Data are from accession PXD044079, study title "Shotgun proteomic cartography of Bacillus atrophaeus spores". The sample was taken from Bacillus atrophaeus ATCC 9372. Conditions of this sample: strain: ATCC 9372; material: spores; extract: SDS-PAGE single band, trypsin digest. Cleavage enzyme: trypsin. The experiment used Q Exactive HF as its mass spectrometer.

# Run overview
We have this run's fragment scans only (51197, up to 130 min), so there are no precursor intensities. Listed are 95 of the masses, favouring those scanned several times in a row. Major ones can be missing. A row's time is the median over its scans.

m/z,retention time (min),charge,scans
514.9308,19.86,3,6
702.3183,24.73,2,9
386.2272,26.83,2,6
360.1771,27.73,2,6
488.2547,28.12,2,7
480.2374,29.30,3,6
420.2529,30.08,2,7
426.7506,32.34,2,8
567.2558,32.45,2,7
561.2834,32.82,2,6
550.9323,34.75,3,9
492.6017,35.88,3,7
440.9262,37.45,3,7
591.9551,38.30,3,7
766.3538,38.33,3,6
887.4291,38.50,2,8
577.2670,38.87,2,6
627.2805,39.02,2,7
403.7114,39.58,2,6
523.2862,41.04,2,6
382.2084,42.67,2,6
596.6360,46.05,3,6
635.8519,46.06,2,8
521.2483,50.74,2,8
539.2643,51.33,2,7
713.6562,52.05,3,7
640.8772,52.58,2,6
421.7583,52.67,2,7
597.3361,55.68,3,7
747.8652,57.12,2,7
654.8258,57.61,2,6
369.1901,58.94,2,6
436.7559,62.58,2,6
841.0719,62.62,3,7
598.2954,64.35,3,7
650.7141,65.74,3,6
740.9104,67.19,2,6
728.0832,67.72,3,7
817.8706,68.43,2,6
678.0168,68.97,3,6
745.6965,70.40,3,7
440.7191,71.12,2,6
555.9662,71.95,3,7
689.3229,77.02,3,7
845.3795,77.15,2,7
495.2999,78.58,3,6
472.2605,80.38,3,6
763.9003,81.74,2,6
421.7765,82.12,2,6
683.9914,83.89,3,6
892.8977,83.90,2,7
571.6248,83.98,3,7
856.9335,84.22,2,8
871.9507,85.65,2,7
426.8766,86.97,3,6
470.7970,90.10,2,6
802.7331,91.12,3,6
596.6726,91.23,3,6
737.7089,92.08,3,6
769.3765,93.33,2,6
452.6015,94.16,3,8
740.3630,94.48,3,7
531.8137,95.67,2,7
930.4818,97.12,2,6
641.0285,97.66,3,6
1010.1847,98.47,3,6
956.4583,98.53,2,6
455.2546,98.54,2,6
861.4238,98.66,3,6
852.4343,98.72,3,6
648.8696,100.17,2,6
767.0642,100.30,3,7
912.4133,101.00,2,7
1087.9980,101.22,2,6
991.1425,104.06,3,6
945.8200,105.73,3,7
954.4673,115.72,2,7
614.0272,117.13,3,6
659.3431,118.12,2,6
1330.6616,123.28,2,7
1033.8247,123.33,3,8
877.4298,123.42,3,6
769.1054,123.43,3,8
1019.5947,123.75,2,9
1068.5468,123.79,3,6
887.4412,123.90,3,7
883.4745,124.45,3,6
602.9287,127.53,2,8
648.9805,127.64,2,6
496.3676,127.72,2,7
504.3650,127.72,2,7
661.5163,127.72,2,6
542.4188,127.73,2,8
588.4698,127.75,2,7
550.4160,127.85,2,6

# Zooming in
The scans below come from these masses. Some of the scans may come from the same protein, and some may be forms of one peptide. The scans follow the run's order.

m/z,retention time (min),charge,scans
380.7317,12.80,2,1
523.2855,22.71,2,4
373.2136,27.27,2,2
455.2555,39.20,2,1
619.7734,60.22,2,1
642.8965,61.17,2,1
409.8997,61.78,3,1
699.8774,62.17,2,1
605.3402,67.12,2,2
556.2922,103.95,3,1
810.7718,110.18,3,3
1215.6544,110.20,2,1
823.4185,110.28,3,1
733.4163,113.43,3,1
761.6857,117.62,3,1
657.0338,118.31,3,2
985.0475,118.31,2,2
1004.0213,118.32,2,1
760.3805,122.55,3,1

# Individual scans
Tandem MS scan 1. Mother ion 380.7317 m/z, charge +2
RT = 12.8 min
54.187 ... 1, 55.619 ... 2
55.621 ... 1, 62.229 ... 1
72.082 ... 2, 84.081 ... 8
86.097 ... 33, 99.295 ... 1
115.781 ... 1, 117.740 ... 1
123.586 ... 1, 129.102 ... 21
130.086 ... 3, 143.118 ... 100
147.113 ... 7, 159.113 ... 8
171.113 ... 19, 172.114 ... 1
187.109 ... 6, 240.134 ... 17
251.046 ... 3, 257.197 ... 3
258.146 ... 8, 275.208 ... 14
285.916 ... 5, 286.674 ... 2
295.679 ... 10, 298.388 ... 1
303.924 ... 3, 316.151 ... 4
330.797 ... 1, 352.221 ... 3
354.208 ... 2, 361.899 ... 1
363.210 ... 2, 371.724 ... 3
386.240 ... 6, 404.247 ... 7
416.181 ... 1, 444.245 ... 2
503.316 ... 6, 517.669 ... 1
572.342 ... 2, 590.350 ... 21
Ions assigned: y1 = 147.11, y2 = 275.21, y3 = 404.25, y4 = 503.32, y5 = 590.35, y5^2 = 295.68, y6^2 = 352.22, b2 = 171.11, b3 = 258.15, y1-H2O = 129.10, y1-NH3 = 130.09, y2-H2O = 257.20, y3-H2O = 386.24, y5-H2O = 572.34, y5-H2O^2 = 286.67, b3-H2O = 240.13, a2 = 143.12, prec-H2O^2 = 371.72, internal SV-CO = 159.11, internal SV = 187.11, internal SVE = 316.15, internal SVEK = 444.25, Imm-V = 72.08, Imm-K-NH3 = 84.08, Imm-L/I = 86.10
Match: GLSVEKK (very high)
From: Large ribosomal subunit protein uL4 (rplD, A0ABM5M3N9)

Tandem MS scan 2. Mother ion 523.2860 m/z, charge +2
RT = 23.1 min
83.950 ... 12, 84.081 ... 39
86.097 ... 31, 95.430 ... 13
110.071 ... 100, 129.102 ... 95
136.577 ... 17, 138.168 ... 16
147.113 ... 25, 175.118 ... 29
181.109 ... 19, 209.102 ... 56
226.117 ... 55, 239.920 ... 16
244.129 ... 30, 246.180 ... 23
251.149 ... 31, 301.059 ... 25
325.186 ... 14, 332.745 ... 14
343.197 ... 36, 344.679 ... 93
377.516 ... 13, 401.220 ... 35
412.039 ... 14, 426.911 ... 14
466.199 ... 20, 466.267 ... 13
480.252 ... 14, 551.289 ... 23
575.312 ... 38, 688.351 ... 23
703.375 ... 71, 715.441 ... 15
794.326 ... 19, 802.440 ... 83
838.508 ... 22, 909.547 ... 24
Ions assigned: y1 = 175.12, y5 = 575.31, y6 = 703.38, y7 = 802.44, b2 = 244.13, b3 = 343.20, b2-H2O = 226.12, b3-H2O = 325.19, Imm-K-NH3 = 84.08, Imm-L/I = 86.10
Match: DKVQTDIAR (very high)
From: Dipeptide epimerase (BATR1942_04175, A0ABN3Z702)
Looks chimeric with: HAGLTAHIVK, charge 2, m/z 523.81; its peaks: y1 = 147.11, b2 = 209.10, y2 = 246.18, b5 = 480.25, b6 = 551.29, b7 = 688.35, y8 = 838.51, y9 = 909.55

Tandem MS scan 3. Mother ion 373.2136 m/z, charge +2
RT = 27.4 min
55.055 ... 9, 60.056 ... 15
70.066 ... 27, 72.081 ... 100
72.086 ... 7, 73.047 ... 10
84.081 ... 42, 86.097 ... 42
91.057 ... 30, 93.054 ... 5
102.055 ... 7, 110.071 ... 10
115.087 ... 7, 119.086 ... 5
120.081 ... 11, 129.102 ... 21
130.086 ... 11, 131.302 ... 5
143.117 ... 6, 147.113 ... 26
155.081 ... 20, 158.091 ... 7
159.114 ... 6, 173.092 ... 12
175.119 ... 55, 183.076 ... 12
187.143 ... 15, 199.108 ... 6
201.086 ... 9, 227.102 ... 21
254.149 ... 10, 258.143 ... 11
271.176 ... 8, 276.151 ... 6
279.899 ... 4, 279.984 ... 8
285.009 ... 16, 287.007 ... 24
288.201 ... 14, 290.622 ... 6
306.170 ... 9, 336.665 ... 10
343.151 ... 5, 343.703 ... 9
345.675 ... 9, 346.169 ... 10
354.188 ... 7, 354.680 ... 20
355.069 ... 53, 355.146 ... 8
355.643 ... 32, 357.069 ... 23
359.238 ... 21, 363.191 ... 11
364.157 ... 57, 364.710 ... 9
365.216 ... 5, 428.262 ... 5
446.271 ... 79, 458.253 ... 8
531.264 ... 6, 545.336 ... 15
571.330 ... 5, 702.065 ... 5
Ions assigned: y1 = 175.12, y2 = 288.20, y3 = 359.24, y4 = 446.27, y5 = 545.34, b2 = 201.09, y1-NH3 = 158.09, y2-NH3 = 271.18, y4-H2O = 428.26, b2-H2O = 183.08, a1 = 102.06, a2 = 173.09, internal AVS = 258.14, Imm-V = 72.08, Imm-L/I = 86.10
Match: EAVSAIR (very high)
From: Dipeptide epimerase (BATR1942_04175, A0ABN3Z702)

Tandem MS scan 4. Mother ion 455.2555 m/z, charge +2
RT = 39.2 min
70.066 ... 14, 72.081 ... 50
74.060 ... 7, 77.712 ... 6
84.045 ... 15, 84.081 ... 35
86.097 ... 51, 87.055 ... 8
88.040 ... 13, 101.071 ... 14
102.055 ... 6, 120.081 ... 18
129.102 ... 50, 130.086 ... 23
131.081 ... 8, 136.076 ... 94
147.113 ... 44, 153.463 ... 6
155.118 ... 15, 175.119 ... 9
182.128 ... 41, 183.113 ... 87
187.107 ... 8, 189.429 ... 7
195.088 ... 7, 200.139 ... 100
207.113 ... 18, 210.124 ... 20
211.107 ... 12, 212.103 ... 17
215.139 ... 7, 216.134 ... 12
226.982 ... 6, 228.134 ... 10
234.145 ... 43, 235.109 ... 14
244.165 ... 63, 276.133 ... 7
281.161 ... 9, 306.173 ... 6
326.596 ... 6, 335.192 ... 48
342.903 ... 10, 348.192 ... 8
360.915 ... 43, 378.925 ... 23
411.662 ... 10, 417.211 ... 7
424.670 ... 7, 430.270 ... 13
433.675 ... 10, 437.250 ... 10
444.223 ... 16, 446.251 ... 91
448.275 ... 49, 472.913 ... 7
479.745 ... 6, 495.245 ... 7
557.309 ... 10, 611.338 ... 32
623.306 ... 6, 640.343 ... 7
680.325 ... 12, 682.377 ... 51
Ions assigned: y1 = 147.11, y2 = 234.15, y3 = 335.19, y4 = 448.28, y5 = 611.34, y5^2 = 306.17, y6 = 682.38, b2 = 228.13, y1-H2O = 129.10, y1-NH3 = 130.09, y2-H2O = 216.13, y4-H2O = 430.27, b2-H2O = 210.12, b2-NH3 = 211.11, b3-H2O = 281.16, b4-H2O = 444.22, b5-H2O = 557.31, a1 = 101.07, a2 = 200.14, prec-H2O^2 = 446.25, internal AY-CO = 207.11, internal LT = 215.14, internal AY = 235.11, internal AYL = 348.19, Imm-V = 72.08, Imm-T = 74.06, Imm-Q-NH3 = 84.05, Imm-K-NH3 = 84.08, Imm-L/I = 86.10, Imm-Y = 136.08
Match: QVAYLTSK (very high)
From: Bacteriophage SP-beta YorD domain-containing protein (BATR1942_07545, A0ABM5LXD7)

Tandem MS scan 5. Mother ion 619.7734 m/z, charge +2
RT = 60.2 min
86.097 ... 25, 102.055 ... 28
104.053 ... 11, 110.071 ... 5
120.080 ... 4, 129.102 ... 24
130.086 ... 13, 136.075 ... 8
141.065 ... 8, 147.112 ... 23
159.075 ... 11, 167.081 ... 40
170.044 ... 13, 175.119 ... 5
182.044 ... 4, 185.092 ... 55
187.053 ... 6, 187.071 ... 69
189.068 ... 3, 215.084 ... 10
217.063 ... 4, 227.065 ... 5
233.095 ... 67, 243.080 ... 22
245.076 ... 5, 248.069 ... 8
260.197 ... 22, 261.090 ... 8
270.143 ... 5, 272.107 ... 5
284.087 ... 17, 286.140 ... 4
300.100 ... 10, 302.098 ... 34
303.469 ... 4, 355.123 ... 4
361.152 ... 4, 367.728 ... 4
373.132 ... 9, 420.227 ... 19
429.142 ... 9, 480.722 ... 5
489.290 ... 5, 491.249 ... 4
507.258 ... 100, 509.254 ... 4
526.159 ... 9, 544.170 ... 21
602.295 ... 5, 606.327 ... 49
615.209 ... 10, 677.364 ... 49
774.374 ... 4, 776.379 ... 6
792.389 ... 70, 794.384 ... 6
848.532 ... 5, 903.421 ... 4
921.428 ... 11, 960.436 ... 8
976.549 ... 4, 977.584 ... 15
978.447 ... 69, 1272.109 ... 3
Ions assigned: y1 = 147.11, y2 = 260.20, y3 = 420.23, y4 = 507.26, y5 = 606.33, y6 = 677.36, y7 = 792.39, y8 = 921.43, y9 = 978.45, b2 = 261.09, y1-H2O = 129.10, y1-NH3 = 130.09, y7-H2O = 774.37, y8-H2O = 903.42, y9-H2O = 960.44, y9-H2O^2 = 480.72, b2-H2O = 243.08, b3-H2O = 300.10, b4-H2O = 429.14, b5-H2O = 544.17, b6-H2O = 615.21, a1 = 102.06, a2 = 233.10, internal GE-CO = 159.08, internal GE = 187.07, internal MG = 189.07, internal ED-H2O = 227.07, internal ED = 245.08, internal SC[Carbamidomethyl] = 248.07, internal GED-H2O = 284.09, internal DAV = 286.14, internal GED = 302.10, internal SC[Carbamidomethyl]L = 361.15, internal GEDA = 373.13, Imm-L/I = 86.10, Imm-M = 104.05
Match: EMGEDAVSC[Carbamidomethyl]LK (very high)
From: Dipeptide epimerase (BATR1942_04175, A0ABN3Z702)

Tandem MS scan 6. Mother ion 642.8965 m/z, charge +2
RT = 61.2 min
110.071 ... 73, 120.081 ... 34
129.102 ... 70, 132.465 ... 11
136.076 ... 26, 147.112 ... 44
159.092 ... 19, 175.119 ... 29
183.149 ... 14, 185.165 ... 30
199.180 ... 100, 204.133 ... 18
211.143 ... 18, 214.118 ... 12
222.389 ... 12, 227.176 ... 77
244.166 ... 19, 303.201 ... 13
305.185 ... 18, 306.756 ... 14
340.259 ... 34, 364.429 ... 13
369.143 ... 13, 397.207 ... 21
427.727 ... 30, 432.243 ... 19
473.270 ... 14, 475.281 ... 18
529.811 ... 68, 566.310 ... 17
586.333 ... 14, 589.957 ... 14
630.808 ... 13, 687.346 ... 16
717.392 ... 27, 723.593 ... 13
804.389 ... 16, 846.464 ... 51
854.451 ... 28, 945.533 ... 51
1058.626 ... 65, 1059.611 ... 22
Ions assigned: y1 = 147.11, y2 = 204.13, y3 = 305.19, y5 = 475.28, y8 = 846.46, y9 = 945.53, y9^2 = 473.27, y10 = 1058.63, y10^2 = 529.81, b2 = 227.18, b3 = 340.26, y1-H2O = 129.10, a2 = 199.18
Match: LILVDKQGLTGK (very high)
From: Bacterial Pleckstrin homology domain-containing protein (BATR1942_03875, A0ABM5LV48)

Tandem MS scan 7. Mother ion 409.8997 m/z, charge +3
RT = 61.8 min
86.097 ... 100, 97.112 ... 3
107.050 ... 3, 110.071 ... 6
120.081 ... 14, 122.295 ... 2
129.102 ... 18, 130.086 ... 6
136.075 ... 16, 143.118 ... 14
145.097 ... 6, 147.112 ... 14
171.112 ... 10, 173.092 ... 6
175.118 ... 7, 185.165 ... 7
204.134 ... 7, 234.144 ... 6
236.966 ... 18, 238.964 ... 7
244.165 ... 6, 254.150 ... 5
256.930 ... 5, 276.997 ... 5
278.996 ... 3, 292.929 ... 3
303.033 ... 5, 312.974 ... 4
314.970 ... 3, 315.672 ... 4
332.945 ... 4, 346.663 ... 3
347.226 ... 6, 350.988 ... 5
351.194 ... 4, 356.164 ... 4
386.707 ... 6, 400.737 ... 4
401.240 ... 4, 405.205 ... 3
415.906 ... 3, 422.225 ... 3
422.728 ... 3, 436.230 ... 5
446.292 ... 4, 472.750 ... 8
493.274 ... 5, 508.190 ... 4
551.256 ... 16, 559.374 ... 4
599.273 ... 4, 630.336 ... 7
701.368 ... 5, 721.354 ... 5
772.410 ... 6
Ions assigned: y1 = 147.11, y2 = 204.13, y5 = 493.27, y6 = 630.34, y6^2 = 315.67, y7 = 701.37, y7^2 = 351.19, y8 = 772.41, y8^2 = 386.71, y9^2 = 422.23, y10^2 = 472.75, b2 = 171.11, y1-H2O = 129.10, y1-NH3 = 130.09, a2 = 143.12, internal TA-CO = 145.10, internal TA = 173.09, Imm-L/I = 86.10, Imm-H = 110.07, Imm-F = 120.08
Match: LGITAAAHFAAGK (very high)
From: Dipeptide epimerase (BATR1942_04175, A0ABN3Z702)

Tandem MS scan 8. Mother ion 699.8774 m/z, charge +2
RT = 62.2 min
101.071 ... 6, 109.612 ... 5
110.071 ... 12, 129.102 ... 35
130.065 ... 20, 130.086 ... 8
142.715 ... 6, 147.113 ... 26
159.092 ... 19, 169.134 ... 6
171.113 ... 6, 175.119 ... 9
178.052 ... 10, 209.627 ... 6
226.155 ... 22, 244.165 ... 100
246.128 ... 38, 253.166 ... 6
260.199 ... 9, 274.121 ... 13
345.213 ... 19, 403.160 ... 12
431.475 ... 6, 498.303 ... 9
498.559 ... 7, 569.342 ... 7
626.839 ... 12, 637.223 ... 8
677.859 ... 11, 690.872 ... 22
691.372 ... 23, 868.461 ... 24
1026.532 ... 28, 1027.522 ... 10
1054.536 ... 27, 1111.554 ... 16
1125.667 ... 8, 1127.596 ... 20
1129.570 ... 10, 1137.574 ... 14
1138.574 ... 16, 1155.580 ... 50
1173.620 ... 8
Ions assigned: y1 = 147.11, y2 = 244.17, y3 = 345.21, y10 = 1129.57, b4 = 498.30, b5 = 569.34, b8 = 868.46, b9 = 1054.54, b10 = 1155.58, y1-H2O = 129.10, y1-NH3 = 130.09, y2-H2O = 226.16, y10-H2O = 1111.55, b2-NH3 = 253.17, b10-H2O = 1137.57, b10-NH3 = 1138.57, a10 = 1127.60, prec-H2O^2 = 690.87, prec-NH3^2 = 691.37, Imm-Q = 101.07, Imm-W = 159.09
Match: LRLDANQGWTPK (very high)
From: Dipeptide epimerase (BATR1942_04175, A0ABN3Z702)

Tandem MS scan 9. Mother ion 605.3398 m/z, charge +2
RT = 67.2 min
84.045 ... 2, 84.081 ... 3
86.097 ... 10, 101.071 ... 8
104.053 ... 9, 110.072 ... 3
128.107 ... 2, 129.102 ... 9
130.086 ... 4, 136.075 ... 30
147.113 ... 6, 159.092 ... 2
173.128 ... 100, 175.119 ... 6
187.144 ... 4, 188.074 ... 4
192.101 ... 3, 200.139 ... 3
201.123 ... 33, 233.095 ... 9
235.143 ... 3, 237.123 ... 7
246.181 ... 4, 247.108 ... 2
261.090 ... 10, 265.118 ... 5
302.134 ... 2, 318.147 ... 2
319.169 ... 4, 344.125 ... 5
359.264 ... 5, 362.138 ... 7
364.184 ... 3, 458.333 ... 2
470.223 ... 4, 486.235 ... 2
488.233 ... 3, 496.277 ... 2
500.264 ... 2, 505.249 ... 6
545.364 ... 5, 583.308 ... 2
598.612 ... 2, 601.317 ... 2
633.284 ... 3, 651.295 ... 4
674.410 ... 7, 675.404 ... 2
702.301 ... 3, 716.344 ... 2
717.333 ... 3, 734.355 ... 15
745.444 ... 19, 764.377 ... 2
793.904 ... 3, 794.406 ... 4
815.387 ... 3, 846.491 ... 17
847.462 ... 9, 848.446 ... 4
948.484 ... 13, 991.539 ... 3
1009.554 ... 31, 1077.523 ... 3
Ions assigned: y1 = 147.11, y2 = 246.18, y3 = 359.26, y4 = 458.33, y5 = 545.36, y6 = 674.41, y7 = 745.44, y8 = 846.49, y9 = 1009.55, b2 = 201.12, b3 = 364.18, y1-H2O = 129.10, y1-NH3 = 130.09, y9-H2O = 991.54, y9-H2O^2 = 496.28, a2 = 173.13, internal YT-CO = 237.12, internal YT-H2O = 247.11, internal YT = 265.12, internal TAE = 302.13, Imm-E-H2O = 84.05, Imm-K-NH3 = 84.08, Imm-L/I = 86.10, Imm-Y = 136.08
Match: TVYTAESVIVK (very high)
From: Dipeptide epimerase (BATR1942_04175, A0ABN3Z702)
Looks chimeric with: METLQTWSGR, charge 2, m/z 604.79; its peaks: y1 = 175.12, b2 = 261.09, y3 = 319.17, b3 = 362.14, y4 = 505.25, y6 = 734.36, y8 = 948.48, y9 = 1077.52

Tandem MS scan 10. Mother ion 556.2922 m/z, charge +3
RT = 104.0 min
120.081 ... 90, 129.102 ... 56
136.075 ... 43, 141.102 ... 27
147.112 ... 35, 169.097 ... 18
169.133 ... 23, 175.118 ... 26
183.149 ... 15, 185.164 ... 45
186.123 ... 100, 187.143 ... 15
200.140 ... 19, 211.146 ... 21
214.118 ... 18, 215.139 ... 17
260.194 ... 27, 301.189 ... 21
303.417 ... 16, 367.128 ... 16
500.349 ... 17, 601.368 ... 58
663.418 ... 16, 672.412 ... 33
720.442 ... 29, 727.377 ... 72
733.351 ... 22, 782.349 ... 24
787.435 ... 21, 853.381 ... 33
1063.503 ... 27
Ions assigned: y1 = 147.11, y2 = 260.19, y5 = 601.37, y5^2 = 301.19, y6 = 672.41, y7 = 787.44, y12^2 = 727.38, b2 = 214.12, b6 = 733.35, y1-H2O = 129.10, a2 = 186.12, internal AP-CO = 141.10, internal AP = 169.10, Imm-F = 120.08
Match: NVTRFDFDAPLMLK (very high)
From: Dipeptide epimerase (BATR1942_04175, A0ABN3Z702)

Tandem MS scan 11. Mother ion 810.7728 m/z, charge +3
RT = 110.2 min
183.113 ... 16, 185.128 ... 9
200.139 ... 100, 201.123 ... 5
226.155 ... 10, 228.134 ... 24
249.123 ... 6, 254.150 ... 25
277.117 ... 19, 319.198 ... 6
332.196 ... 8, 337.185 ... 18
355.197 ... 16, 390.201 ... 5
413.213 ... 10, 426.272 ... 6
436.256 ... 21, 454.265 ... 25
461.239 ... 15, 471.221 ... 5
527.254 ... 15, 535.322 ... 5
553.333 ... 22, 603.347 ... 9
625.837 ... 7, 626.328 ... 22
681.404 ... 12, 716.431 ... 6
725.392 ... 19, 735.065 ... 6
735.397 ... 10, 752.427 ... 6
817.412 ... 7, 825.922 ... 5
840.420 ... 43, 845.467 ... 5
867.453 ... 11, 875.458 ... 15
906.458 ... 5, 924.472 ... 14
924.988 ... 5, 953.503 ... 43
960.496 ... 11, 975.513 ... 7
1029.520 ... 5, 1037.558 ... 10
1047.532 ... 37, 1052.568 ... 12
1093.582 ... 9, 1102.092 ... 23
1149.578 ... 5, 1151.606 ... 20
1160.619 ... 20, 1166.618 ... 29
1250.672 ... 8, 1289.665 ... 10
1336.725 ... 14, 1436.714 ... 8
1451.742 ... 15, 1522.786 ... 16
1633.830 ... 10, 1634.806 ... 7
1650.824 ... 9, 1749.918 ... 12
Ions assigned: y3 = 413.21, y4 = 527.25, y5 = 626.33, y6 = 725.39, y7 = 840.42, y8 = 953.50, y9 = 1052.57, y10 = 1166.62, y12 = 1336.73, y13 = 1451.74, y14 = 1522.79, y15 = 1650.82, y15^2 = 825.92, y16 = 1749.92, y16^2 = 875.46, y17^2 = 924.99, y18^2 = 975.51, y21^2 = 1102.09, y21^3 = 735.07, b2 = 228.13, b7 = 681.40, b12 = 1151.61, y10-NH3 = 1149.58, y15-NH3 = 1633.83, y15-NH3^2 = 817.41, y21-NH3^2 = 1093.58, a2 = 200.14, internal VT-H2O = 183.11, internal VT = 201.12, internal PGV = 254.15, internal PGVT = 355.20, internal PGVTV = 454.27, internal PGVTVV = 553.33, y21^3 iso1 = 735.40
Match: NIPGVTVVQADGINVLDVVNHEK (very high)
From: Large ribosomal subunit protein uL4 (rplD, A0ABM5M3N9)
Looks chimeric with: AIFEISDEINGLATK, charge 2, m/z 810.93; its peaks: b2 = 185.13, y3 = 319.20, b3 = 332.20, b4 = 461.24, y6 = 603.35, y7 = 716.43, y8 = 845.47, y9 = 960.50, y10 = 1047.53, y11 = 1160.62

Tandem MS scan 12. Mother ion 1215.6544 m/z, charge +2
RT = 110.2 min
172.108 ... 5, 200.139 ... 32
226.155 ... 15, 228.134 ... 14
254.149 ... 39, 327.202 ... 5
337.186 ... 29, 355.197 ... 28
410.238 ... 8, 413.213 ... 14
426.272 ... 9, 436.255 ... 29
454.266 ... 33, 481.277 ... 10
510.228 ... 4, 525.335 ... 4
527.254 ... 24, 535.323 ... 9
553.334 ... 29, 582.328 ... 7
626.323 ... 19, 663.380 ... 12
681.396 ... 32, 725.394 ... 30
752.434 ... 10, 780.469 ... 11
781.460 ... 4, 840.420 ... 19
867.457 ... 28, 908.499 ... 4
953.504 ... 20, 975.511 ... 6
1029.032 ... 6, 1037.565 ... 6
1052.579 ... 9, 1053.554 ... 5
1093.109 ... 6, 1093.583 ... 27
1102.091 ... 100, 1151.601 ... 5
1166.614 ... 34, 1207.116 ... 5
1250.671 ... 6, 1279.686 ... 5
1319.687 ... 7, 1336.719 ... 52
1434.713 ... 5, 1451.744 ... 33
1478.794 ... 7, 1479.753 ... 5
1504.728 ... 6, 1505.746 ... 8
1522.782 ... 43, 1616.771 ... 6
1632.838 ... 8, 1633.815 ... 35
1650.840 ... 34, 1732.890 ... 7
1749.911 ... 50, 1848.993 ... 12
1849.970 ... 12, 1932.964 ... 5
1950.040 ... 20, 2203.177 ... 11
The same neutral mass as scan 11, at another charge and at about the same time. Shared peaks include that scan's y10, y12, y13, y14, y15, y16, y18^2 and y21^2.
Ions assigned: y3 = 413.21, y4 = 527.25, y5 = 626.32, y6 = 725.39, y7 = 840.42, y8 = 953.50, y9 = 1052.58, y10 = 1166.61, y11 = 1279.69, y12 = 1336.72, y13 = 1451.74, y14 = 1522.78, y15 = 1650.84, y16 = 1749.91, y17 = 1848.99, y18 = 1950.04, y18^2 = 975.51, y20^2 = 1053.55, y21 = 2203.18, y21^2 = 1102.09, b2 = 228.13, b5 = 481.28, b6 = 582.33, b7 = 681.40, b8 = 780.47, b12 = 1151.60, y4-NH3 = 510.23, y12-NH3 = 1319.69, y13-NH3 = 1434.71, y14-NH3 = 1505.75, y15-H2O = 1632.84, y15-NH3 = 1633.82, y16-NH3 = 1732.89, y21-NH3^2 = 1093.58, b7-H2O = 663.38, a2 = 200.14, internal PGV = 254.15, internal VVQ = 327.20, internal PGVT = 355.20, internal PGVTV = 454.27, internal PGVTVV = 553.33
Match: NIPGVTVVQADGINVLDVVNHEK (very high)
From: Large ribosomal subunit protein uL4 (rplD, A0ABM5M3N9)

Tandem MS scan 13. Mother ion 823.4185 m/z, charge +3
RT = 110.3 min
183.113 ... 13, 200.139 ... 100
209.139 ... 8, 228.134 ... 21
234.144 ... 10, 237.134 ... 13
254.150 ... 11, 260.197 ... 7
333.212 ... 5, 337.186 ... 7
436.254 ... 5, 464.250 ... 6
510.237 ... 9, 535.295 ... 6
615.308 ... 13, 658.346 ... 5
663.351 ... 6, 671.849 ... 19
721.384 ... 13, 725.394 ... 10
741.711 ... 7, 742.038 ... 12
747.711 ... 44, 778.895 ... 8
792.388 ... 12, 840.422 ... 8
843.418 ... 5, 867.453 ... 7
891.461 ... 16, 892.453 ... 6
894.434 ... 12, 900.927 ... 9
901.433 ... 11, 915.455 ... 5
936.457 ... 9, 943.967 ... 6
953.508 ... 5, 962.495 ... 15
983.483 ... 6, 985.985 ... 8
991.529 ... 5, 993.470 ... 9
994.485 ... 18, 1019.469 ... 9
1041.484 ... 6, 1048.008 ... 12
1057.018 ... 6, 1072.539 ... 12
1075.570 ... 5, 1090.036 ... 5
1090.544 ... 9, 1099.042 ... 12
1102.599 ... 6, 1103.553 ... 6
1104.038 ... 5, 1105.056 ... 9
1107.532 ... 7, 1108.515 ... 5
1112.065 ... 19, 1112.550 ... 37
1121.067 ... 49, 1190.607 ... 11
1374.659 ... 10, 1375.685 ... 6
Ions assigned: y6 = 725.39, y7 = 840.42, y8 = 953.51, y16^2 = 894.43, y17^2 = 943.97, y18^2 = 994.49, y20^2 = 1072.54, y21^2 = 1121.07, y21^3 = 747.71, b2 = 228.13, y4-NH3 = 510.24, y18-NH3^2 = 985.99, y21-H2O^2 = 1112.07, y21-NH3^2 = 1112.55, b5-NH3 = 464.25, a2 = 200.14, internal PGV = 254.15
Match: NIPGVTVVQADGINVLDVVNHEK with a calcium ion in place of two protons (+37.947 Da); the site is not settled (low)
From: Large ribosomal subunit protein uL4 (rplD, A0ABM5M3N9), if the peptide is right

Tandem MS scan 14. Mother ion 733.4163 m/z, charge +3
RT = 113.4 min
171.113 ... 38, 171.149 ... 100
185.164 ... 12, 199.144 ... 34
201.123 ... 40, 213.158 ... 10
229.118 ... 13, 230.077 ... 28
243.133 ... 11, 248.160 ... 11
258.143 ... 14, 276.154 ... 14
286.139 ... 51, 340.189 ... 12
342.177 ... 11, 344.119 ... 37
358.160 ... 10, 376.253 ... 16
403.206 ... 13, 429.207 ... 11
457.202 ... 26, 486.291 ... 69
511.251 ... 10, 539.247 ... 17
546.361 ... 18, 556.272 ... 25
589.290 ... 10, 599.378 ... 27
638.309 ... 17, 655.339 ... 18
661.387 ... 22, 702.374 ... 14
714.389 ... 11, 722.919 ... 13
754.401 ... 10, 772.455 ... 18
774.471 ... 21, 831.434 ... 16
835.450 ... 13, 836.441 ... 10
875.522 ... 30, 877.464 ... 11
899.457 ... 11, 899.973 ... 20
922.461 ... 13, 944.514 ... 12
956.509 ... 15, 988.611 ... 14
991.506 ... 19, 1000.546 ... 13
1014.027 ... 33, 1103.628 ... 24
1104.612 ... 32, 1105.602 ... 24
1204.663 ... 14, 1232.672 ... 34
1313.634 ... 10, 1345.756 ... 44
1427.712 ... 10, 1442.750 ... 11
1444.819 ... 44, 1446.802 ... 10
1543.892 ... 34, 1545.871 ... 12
Ions assigned: y2 = 248.16, y3 = 376.25, y5 = 546.36, y6 = 661.39, y7 = 774.47, y8 = 875.52, y9 = 988.61, y10 = 1103.63, y11 = 1232.67, y12 = 1345.76, y13 = 1444.82, y13^2 = 722.92, y14 = 1543.89, y14^2 = 772.46, y18^2 = 1000.55, b2 = 199.14, b6 = 655.34, b7 = 754.40, y9-NH3^2 = 486.29, b6-NH3 = 638.31, b8-NH3 = 836.44, a2 = 171.15, internal AV = 171.11, internal IV-CO = 185.16, internal DL-CO = 201.12, internal IV = 213.16, internal DL = 229.12, internal DN = 230.08, internal LE = 243.13, internal DAV = 286.14, internal NNI = 342.18, internal DNN = 344.12, internal LED = 358.16, internal DNNI = 457.20
Match: VVDNNIVVLEDLTLDAVKTK (very high)
From: Large ribosomal subunit protein uL4 (rplD, A0ABM5M3N9)

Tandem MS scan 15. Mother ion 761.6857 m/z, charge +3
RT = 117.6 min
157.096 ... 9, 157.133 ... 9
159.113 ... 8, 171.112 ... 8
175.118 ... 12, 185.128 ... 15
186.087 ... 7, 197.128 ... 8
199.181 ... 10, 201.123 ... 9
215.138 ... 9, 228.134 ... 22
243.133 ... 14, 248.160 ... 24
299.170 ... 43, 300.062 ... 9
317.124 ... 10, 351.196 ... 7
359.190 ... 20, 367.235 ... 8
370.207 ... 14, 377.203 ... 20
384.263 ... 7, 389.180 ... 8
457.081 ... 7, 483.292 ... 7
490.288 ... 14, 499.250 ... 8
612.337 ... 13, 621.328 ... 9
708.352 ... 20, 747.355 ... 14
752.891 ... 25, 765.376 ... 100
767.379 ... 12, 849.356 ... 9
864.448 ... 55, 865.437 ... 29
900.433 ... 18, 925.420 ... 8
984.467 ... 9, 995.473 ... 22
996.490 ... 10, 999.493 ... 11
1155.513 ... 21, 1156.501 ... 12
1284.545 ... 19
Ions assigned: y2 = 248.16, y3 = 377.20, y4 = 490.29, y5 = 621.33, y6 = 708.35, y7 = 765.38, y8 = 864.45, y9 = 995.47, y10 = 1155.51, y11 = 1284.55, b2 = 228.13, b3 = 299.17, b5 = 483.29, b6 = 612.34, b9 = 900.43, b10 = 999.49, y3-H2O = 359.19, internal GV = 157.10, internal AL-CO = 157.13, internal AL = 185.13, internal NA = 186.09, internal IE-CO = 215.14, internal IE = 243.13, internal NALA = 370.21
Match: INALAEAC[Carbamidomethyl]GVEC[Carbamidomethyl]MVGSMIETK (very high)
From: Dipeptide epimerase (BATR1942_04175, A0ABN3Z702)

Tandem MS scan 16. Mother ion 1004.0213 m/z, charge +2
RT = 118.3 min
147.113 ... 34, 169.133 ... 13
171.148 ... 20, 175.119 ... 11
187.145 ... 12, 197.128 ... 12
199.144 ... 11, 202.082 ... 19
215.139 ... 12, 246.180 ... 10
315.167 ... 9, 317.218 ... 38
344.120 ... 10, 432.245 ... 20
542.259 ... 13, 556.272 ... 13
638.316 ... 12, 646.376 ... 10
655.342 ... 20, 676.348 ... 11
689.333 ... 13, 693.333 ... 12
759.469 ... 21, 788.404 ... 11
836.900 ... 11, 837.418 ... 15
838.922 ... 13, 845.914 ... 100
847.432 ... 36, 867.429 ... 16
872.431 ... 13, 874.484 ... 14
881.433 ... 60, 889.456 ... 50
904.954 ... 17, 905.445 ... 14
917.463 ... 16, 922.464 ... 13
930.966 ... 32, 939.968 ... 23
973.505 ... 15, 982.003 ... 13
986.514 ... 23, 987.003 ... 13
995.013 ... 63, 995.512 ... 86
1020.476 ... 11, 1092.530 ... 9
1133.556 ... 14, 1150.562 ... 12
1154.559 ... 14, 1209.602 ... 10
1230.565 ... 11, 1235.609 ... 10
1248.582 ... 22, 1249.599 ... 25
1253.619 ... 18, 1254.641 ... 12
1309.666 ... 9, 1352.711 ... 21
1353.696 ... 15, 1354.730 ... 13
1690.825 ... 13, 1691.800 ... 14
Against scan 14, this peptide measures about 191.20 Da lighter. The peaks in common include scan 14's b2 and b6. Shifted by that mass, divided by the ion's charge: that scan's y12 to 1154.56 (y10 here), y13 to 1253.62 (y11 here), y14 to 1352.71 (y12 here), y18^2 to 904.95 (y16^2 here).
Ions assigned: y1 = 147.11, y2 = 246.18, y3 = 317.22, y4 = 432.25, y6 = 646.38, y7 = 759.47, y8 = 874.48, y10 = 1154.56, y11 = 1253.62, y12 = 1352.71, y15^2 = 847.43, y16^2 = 904.95, b2 = 199.14, b5 = 542.26, b6 = 655.34, b10 = 1133.56, b11 = 1248.58, b15 = 1690.83, y11-H2O = 1235.61, y15-NH3^2 = 838.92, b6-NH3 = 638.32, b11-H2O = 1230.57, a2 = 171.15, prec-H2O^2 = 995.01, prec-NH3^2 = 995.51, internal LT-CO = 187.15, internal LT-H2O = 197.13, internal LT = 215.14, internal DNN = 344.12
Match: VVDNNIVVLEDLTLDAVK with a calcium ion in place of two protons (+37.947 Da); the site is not settled (high)
From: Large ribosomal subunit protein uL4 (rplD, A0ABM5M3N9)

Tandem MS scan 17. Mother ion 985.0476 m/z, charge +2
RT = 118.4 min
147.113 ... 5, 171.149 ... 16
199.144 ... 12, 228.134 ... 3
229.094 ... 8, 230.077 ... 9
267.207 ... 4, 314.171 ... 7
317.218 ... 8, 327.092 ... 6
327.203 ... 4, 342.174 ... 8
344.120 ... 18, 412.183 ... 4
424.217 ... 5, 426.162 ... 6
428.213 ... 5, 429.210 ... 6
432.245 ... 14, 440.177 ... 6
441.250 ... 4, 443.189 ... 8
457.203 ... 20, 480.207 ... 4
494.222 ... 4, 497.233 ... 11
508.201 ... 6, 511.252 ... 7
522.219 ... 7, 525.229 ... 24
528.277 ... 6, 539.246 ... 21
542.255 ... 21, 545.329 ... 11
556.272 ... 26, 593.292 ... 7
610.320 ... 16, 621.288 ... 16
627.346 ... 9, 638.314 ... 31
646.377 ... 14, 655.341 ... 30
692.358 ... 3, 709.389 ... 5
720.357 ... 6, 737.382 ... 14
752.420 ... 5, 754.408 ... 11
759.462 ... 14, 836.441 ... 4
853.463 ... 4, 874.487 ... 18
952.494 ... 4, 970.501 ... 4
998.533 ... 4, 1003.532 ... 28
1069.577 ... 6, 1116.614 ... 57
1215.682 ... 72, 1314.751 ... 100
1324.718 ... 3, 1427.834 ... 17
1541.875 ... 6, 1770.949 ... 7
Relative to scan 16, this peptide measures about 37.95 Da lighter. Recurring here: scan 16's b5, b6, y1, y3, y4, y6, y7 and y8. Shifted by that mass: scan 16's y10 to 1116.61, y11 to 1215.68, y12 to 1314.75.
Ions assigned: y1 = 147.11, y3 = 317.22, y4 = 432.25, y5 = 545.33, y6 = 646.38, y7 = 759.46, y8 = 874.49, y9 = 1003.53, y10 = 1116.61, y11 = 1215.68, y12 = 1314.75, y13 = 1427.83, y14 = 1541.88, y16 = 1770.95, b2 = 199.14, b3 = 314.17, b4 = 428.21, b5 = 542.26, b6 = 655.34, b7 = 754.41, b5-NH3 = 525.23, b6-NH3 = 638.31, b7-NH3 = 737.38, a2 = 171.15, a6 = 627.35, internal NI = 228.13, internal NN = 229.09, internal DN = 230.08, internal NIV = 327.20, internal NNI = 342.17, internal DNN = 344.12, internal VDNN = 443.19, internal DNNI = 457.20
Match: VVDNNIVVLEDLTLDAVK (very high)
From: Large ribosomal subunit protein uL4 (rplD, A0ABM5M3N9)

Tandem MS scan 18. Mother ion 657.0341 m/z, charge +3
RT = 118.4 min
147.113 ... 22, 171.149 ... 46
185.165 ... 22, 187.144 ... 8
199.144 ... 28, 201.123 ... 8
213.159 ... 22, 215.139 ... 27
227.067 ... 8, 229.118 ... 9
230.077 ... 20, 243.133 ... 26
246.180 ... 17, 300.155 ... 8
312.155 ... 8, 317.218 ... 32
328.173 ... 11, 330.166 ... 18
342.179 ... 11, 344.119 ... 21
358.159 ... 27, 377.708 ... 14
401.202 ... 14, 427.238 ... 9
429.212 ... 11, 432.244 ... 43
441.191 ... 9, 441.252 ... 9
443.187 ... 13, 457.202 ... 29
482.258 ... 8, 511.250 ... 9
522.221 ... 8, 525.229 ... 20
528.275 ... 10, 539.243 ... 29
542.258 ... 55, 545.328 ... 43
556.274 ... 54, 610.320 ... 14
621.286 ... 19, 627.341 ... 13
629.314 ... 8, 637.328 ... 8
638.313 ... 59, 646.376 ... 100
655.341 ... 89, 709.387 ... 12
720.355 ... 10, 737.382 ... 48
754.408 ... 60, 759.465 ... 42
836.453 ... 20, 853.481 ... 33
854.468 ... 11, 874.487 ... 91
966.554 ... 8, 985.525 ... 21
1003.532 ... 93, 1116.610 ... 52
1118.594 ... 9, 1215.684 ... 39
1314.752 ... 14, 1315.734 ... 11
The same neutral mass as scan 17, at another charge and at about the same time. Shared peaks include scan 17's y5, y6, y7, y8, y9, y10, y11 and y12.
Ions assigned: y1 = 147.11, y2 = 246.18, y3 = 317.22, y4 = 432.24, y5 = 545.33, y6 = 646.38, y7 = 759.47, y8 = 874.49, y9 = 1003.53, y10 = 1116.61, y11 = 1215.68, y12 = 1314.75, b2 = 199.14, b5 = 542.26, b6 = 655.34, b7 = 754.41, b8 = 853.48, b9 = 966.55, y9-H2O = 985.53, b5-NH3 = 525.23, b6-H2O = 637.33, b6-NH3 = 638.31, b7-NH3 = 737.38, b8-NH3 = 836.45, a2 = 171.15, a6 = 627.34, internal IV-CO = 185.17, internal LT-CO = 187.14, internal DL-CO = 201.12, internal IV = 213.16, internal LT = 215.14, internal DL = 229.12, internal DN = 230.08, internal LE = 243.13, internal LDA = 300.16, internal DLT-H2O = 312.16, internal DLT = 330.17, internal NNI = 342.18, internal DNN = 344.12, internal LED = 358.16, internal TLDA = 401.20, internal VDNN = 443.19, internal DNNI = 457.20
Match: VVDNNIVVLEDLTLDAVK (very high)
From: Large ribosomal subunit protein uL4 (rplD, A0ABM5M3N9)

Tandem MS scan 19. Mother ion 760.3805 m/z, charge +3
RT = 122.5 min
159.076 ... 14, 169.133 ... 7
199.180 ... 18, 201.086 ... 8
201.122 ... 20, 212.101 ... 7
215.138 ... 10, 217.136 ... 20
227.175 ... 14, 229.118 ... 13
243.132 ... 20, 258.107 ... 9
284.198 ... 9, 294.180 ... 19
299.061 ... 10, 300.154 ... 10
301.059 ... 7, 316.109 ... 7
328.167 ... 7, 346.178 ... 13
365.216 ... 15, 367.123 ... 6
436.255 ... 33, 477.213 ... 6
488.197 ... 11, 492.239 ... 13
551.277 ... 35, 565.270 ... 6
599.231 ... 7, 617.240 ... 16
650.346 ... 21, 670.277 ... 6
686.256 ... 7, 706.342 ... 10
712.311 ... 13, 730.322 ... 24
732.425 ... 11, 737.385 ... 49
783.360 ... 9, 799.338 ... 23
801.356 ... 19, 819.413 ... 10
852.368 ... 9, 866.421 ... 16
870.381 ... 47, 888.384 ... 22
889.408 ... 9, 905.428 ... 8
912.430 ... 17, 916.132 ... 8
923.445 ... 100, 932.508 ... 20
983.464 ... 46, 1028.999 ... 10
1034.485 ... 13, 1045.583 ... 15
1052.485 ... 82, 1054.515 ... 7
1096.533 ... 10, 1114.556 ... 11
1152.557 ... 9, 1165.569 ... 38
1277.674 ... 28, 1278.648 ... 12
Ions assigned: y2 = 294.18, y3 = 365.22, y4 = 436.26, y5 = 551.28, y6 = 650.35, y7 = 737.39, y8 = 866.42, y9 = 923.45, y10 = 1052.49, y11 = 1165.57, y12 = 1278.65, b2 = 159.08, b5 = 488.20, b6 = 617.24, b7 = 730.32, b8 = 801.36, b9 = 888.38, b11 = 1114.56, y9-H2O = 905.43, y10-H2O = 1034.49, b3-H2O = 212.10, b6-H2O = 599.23, b7-H2O = 712.31, b9-H2O = 870.38, b10-H2O = 983.46, internal IL-CO = 199.18, internal AE = 201.09, internal SI = 201.12, internal EL-CO = 215.14, internal IL = 227.18, internal EL = 243.13, internal DAA = 258.11, internal IEG = 300.15
Match: ASAEEELASILIEGESVDAAFK (very high)
From: Bacterial Pleckstrin homology domain-containing protein (BATR1942_03875, A0ABM5LV48)

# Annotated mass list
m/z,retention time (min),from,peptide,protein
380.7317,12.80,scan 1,GLSVEKK,rplD
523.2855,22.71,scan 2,DKVQTDIAR,Dipeptide epimerase (A0ABN3Z702)
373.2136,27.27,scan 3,EAVSAIR,Dipeptide epimerase (A0ABN3Z702)
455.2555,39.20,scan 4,QVAYLTSK,Bacteriophage SP-beta YorD domain-containing protein (A0ABM5LXD7)
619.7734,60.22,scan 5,EMGEDAVSC[Carbamidomethyl]LK,Dipeptide epimerase (A0ABN3Z702)
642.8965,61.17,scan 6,LILVDKQGLTGK,Bacterial Pleckstrin homology domain-containing protein (A0ABM5LV48)
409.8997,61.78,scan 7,LGITAAAHFAAGK,Dipeptide epimerase (A0ABN3Z702)
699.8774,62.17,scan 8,LRLDANQGWTPK,Dipeptide epimerase (A0ABN3Z702)
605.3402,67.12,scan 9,TVYTAESVIVK,Dipeptide epimerase (A0ABN3Z702)
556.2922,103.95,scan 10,NVTRFDFDAPLMLK,Dipeptide epimerase (A0ABN3Z702)
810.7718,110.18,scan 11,NIPGVTVVQADGINVLDVVNHEK,rplD
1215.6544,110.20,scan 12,NIPGVTVVQADGINVLDVVNHEK,rplD
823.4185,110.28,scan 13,NIPGVTVVQADGINVLDVVNHEK + a calcium ion in place of two protons (+37.947 Da) (site open) (only a guess),"rplD, if the peptide is right"
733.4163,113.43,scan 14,VVDNNIVVLEDLTLDAVKTK,rplD
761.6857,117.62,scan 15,INALAEAC[Carbamidomethyl]GVEC[Carbamidomethyl]MVGSMIETK,Dipeptide epimerase (A0ABN3Z702)
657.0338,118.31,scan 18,VVDNNIVVLEDLTLDAVK,rplD
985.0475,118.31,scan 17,VVDNNIVVLEDLTLDAVK,rplD
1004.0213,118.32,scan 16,VVDNNIVVLEDLTLDAVK with a calcium ion in place of two protons (+37.947 Da) (unlocalised),rplD
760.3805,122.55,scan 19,ASAEEELASILIEGESVDAAFK,Bacterial Pleckstrin homology domain-containing protein (A0ABM5LV48)

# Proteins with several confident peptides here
- Scans 1, 11, 12, 14, 16, 17 and 18: 4 peptides of Large ribosomal subunit protein uL4 (rplD, A0ABM5M3N9). These scans cover residues 118-137, 145-151 and 169-191 of its 207 residues. Scan 13 may belong here too.
- Scans 2, 3, 5, 7, 8, 9, 10 and 15: 8 peptides of Dipeptide epimerase (BATR1942_04175, A0ABN3Z702). These scans cover residues 25-35, 143-153, 166-174, 188-206, 281-314 and 316-329 of its 366 residues.
- Scans 6 and 19: 2 peptides of Bacterial Pleckstrin homology domain-containing protein (BATR1942_03875, A0ABM5LV48). These scans cover residues 17-38 and 51-62 of its 125 residues.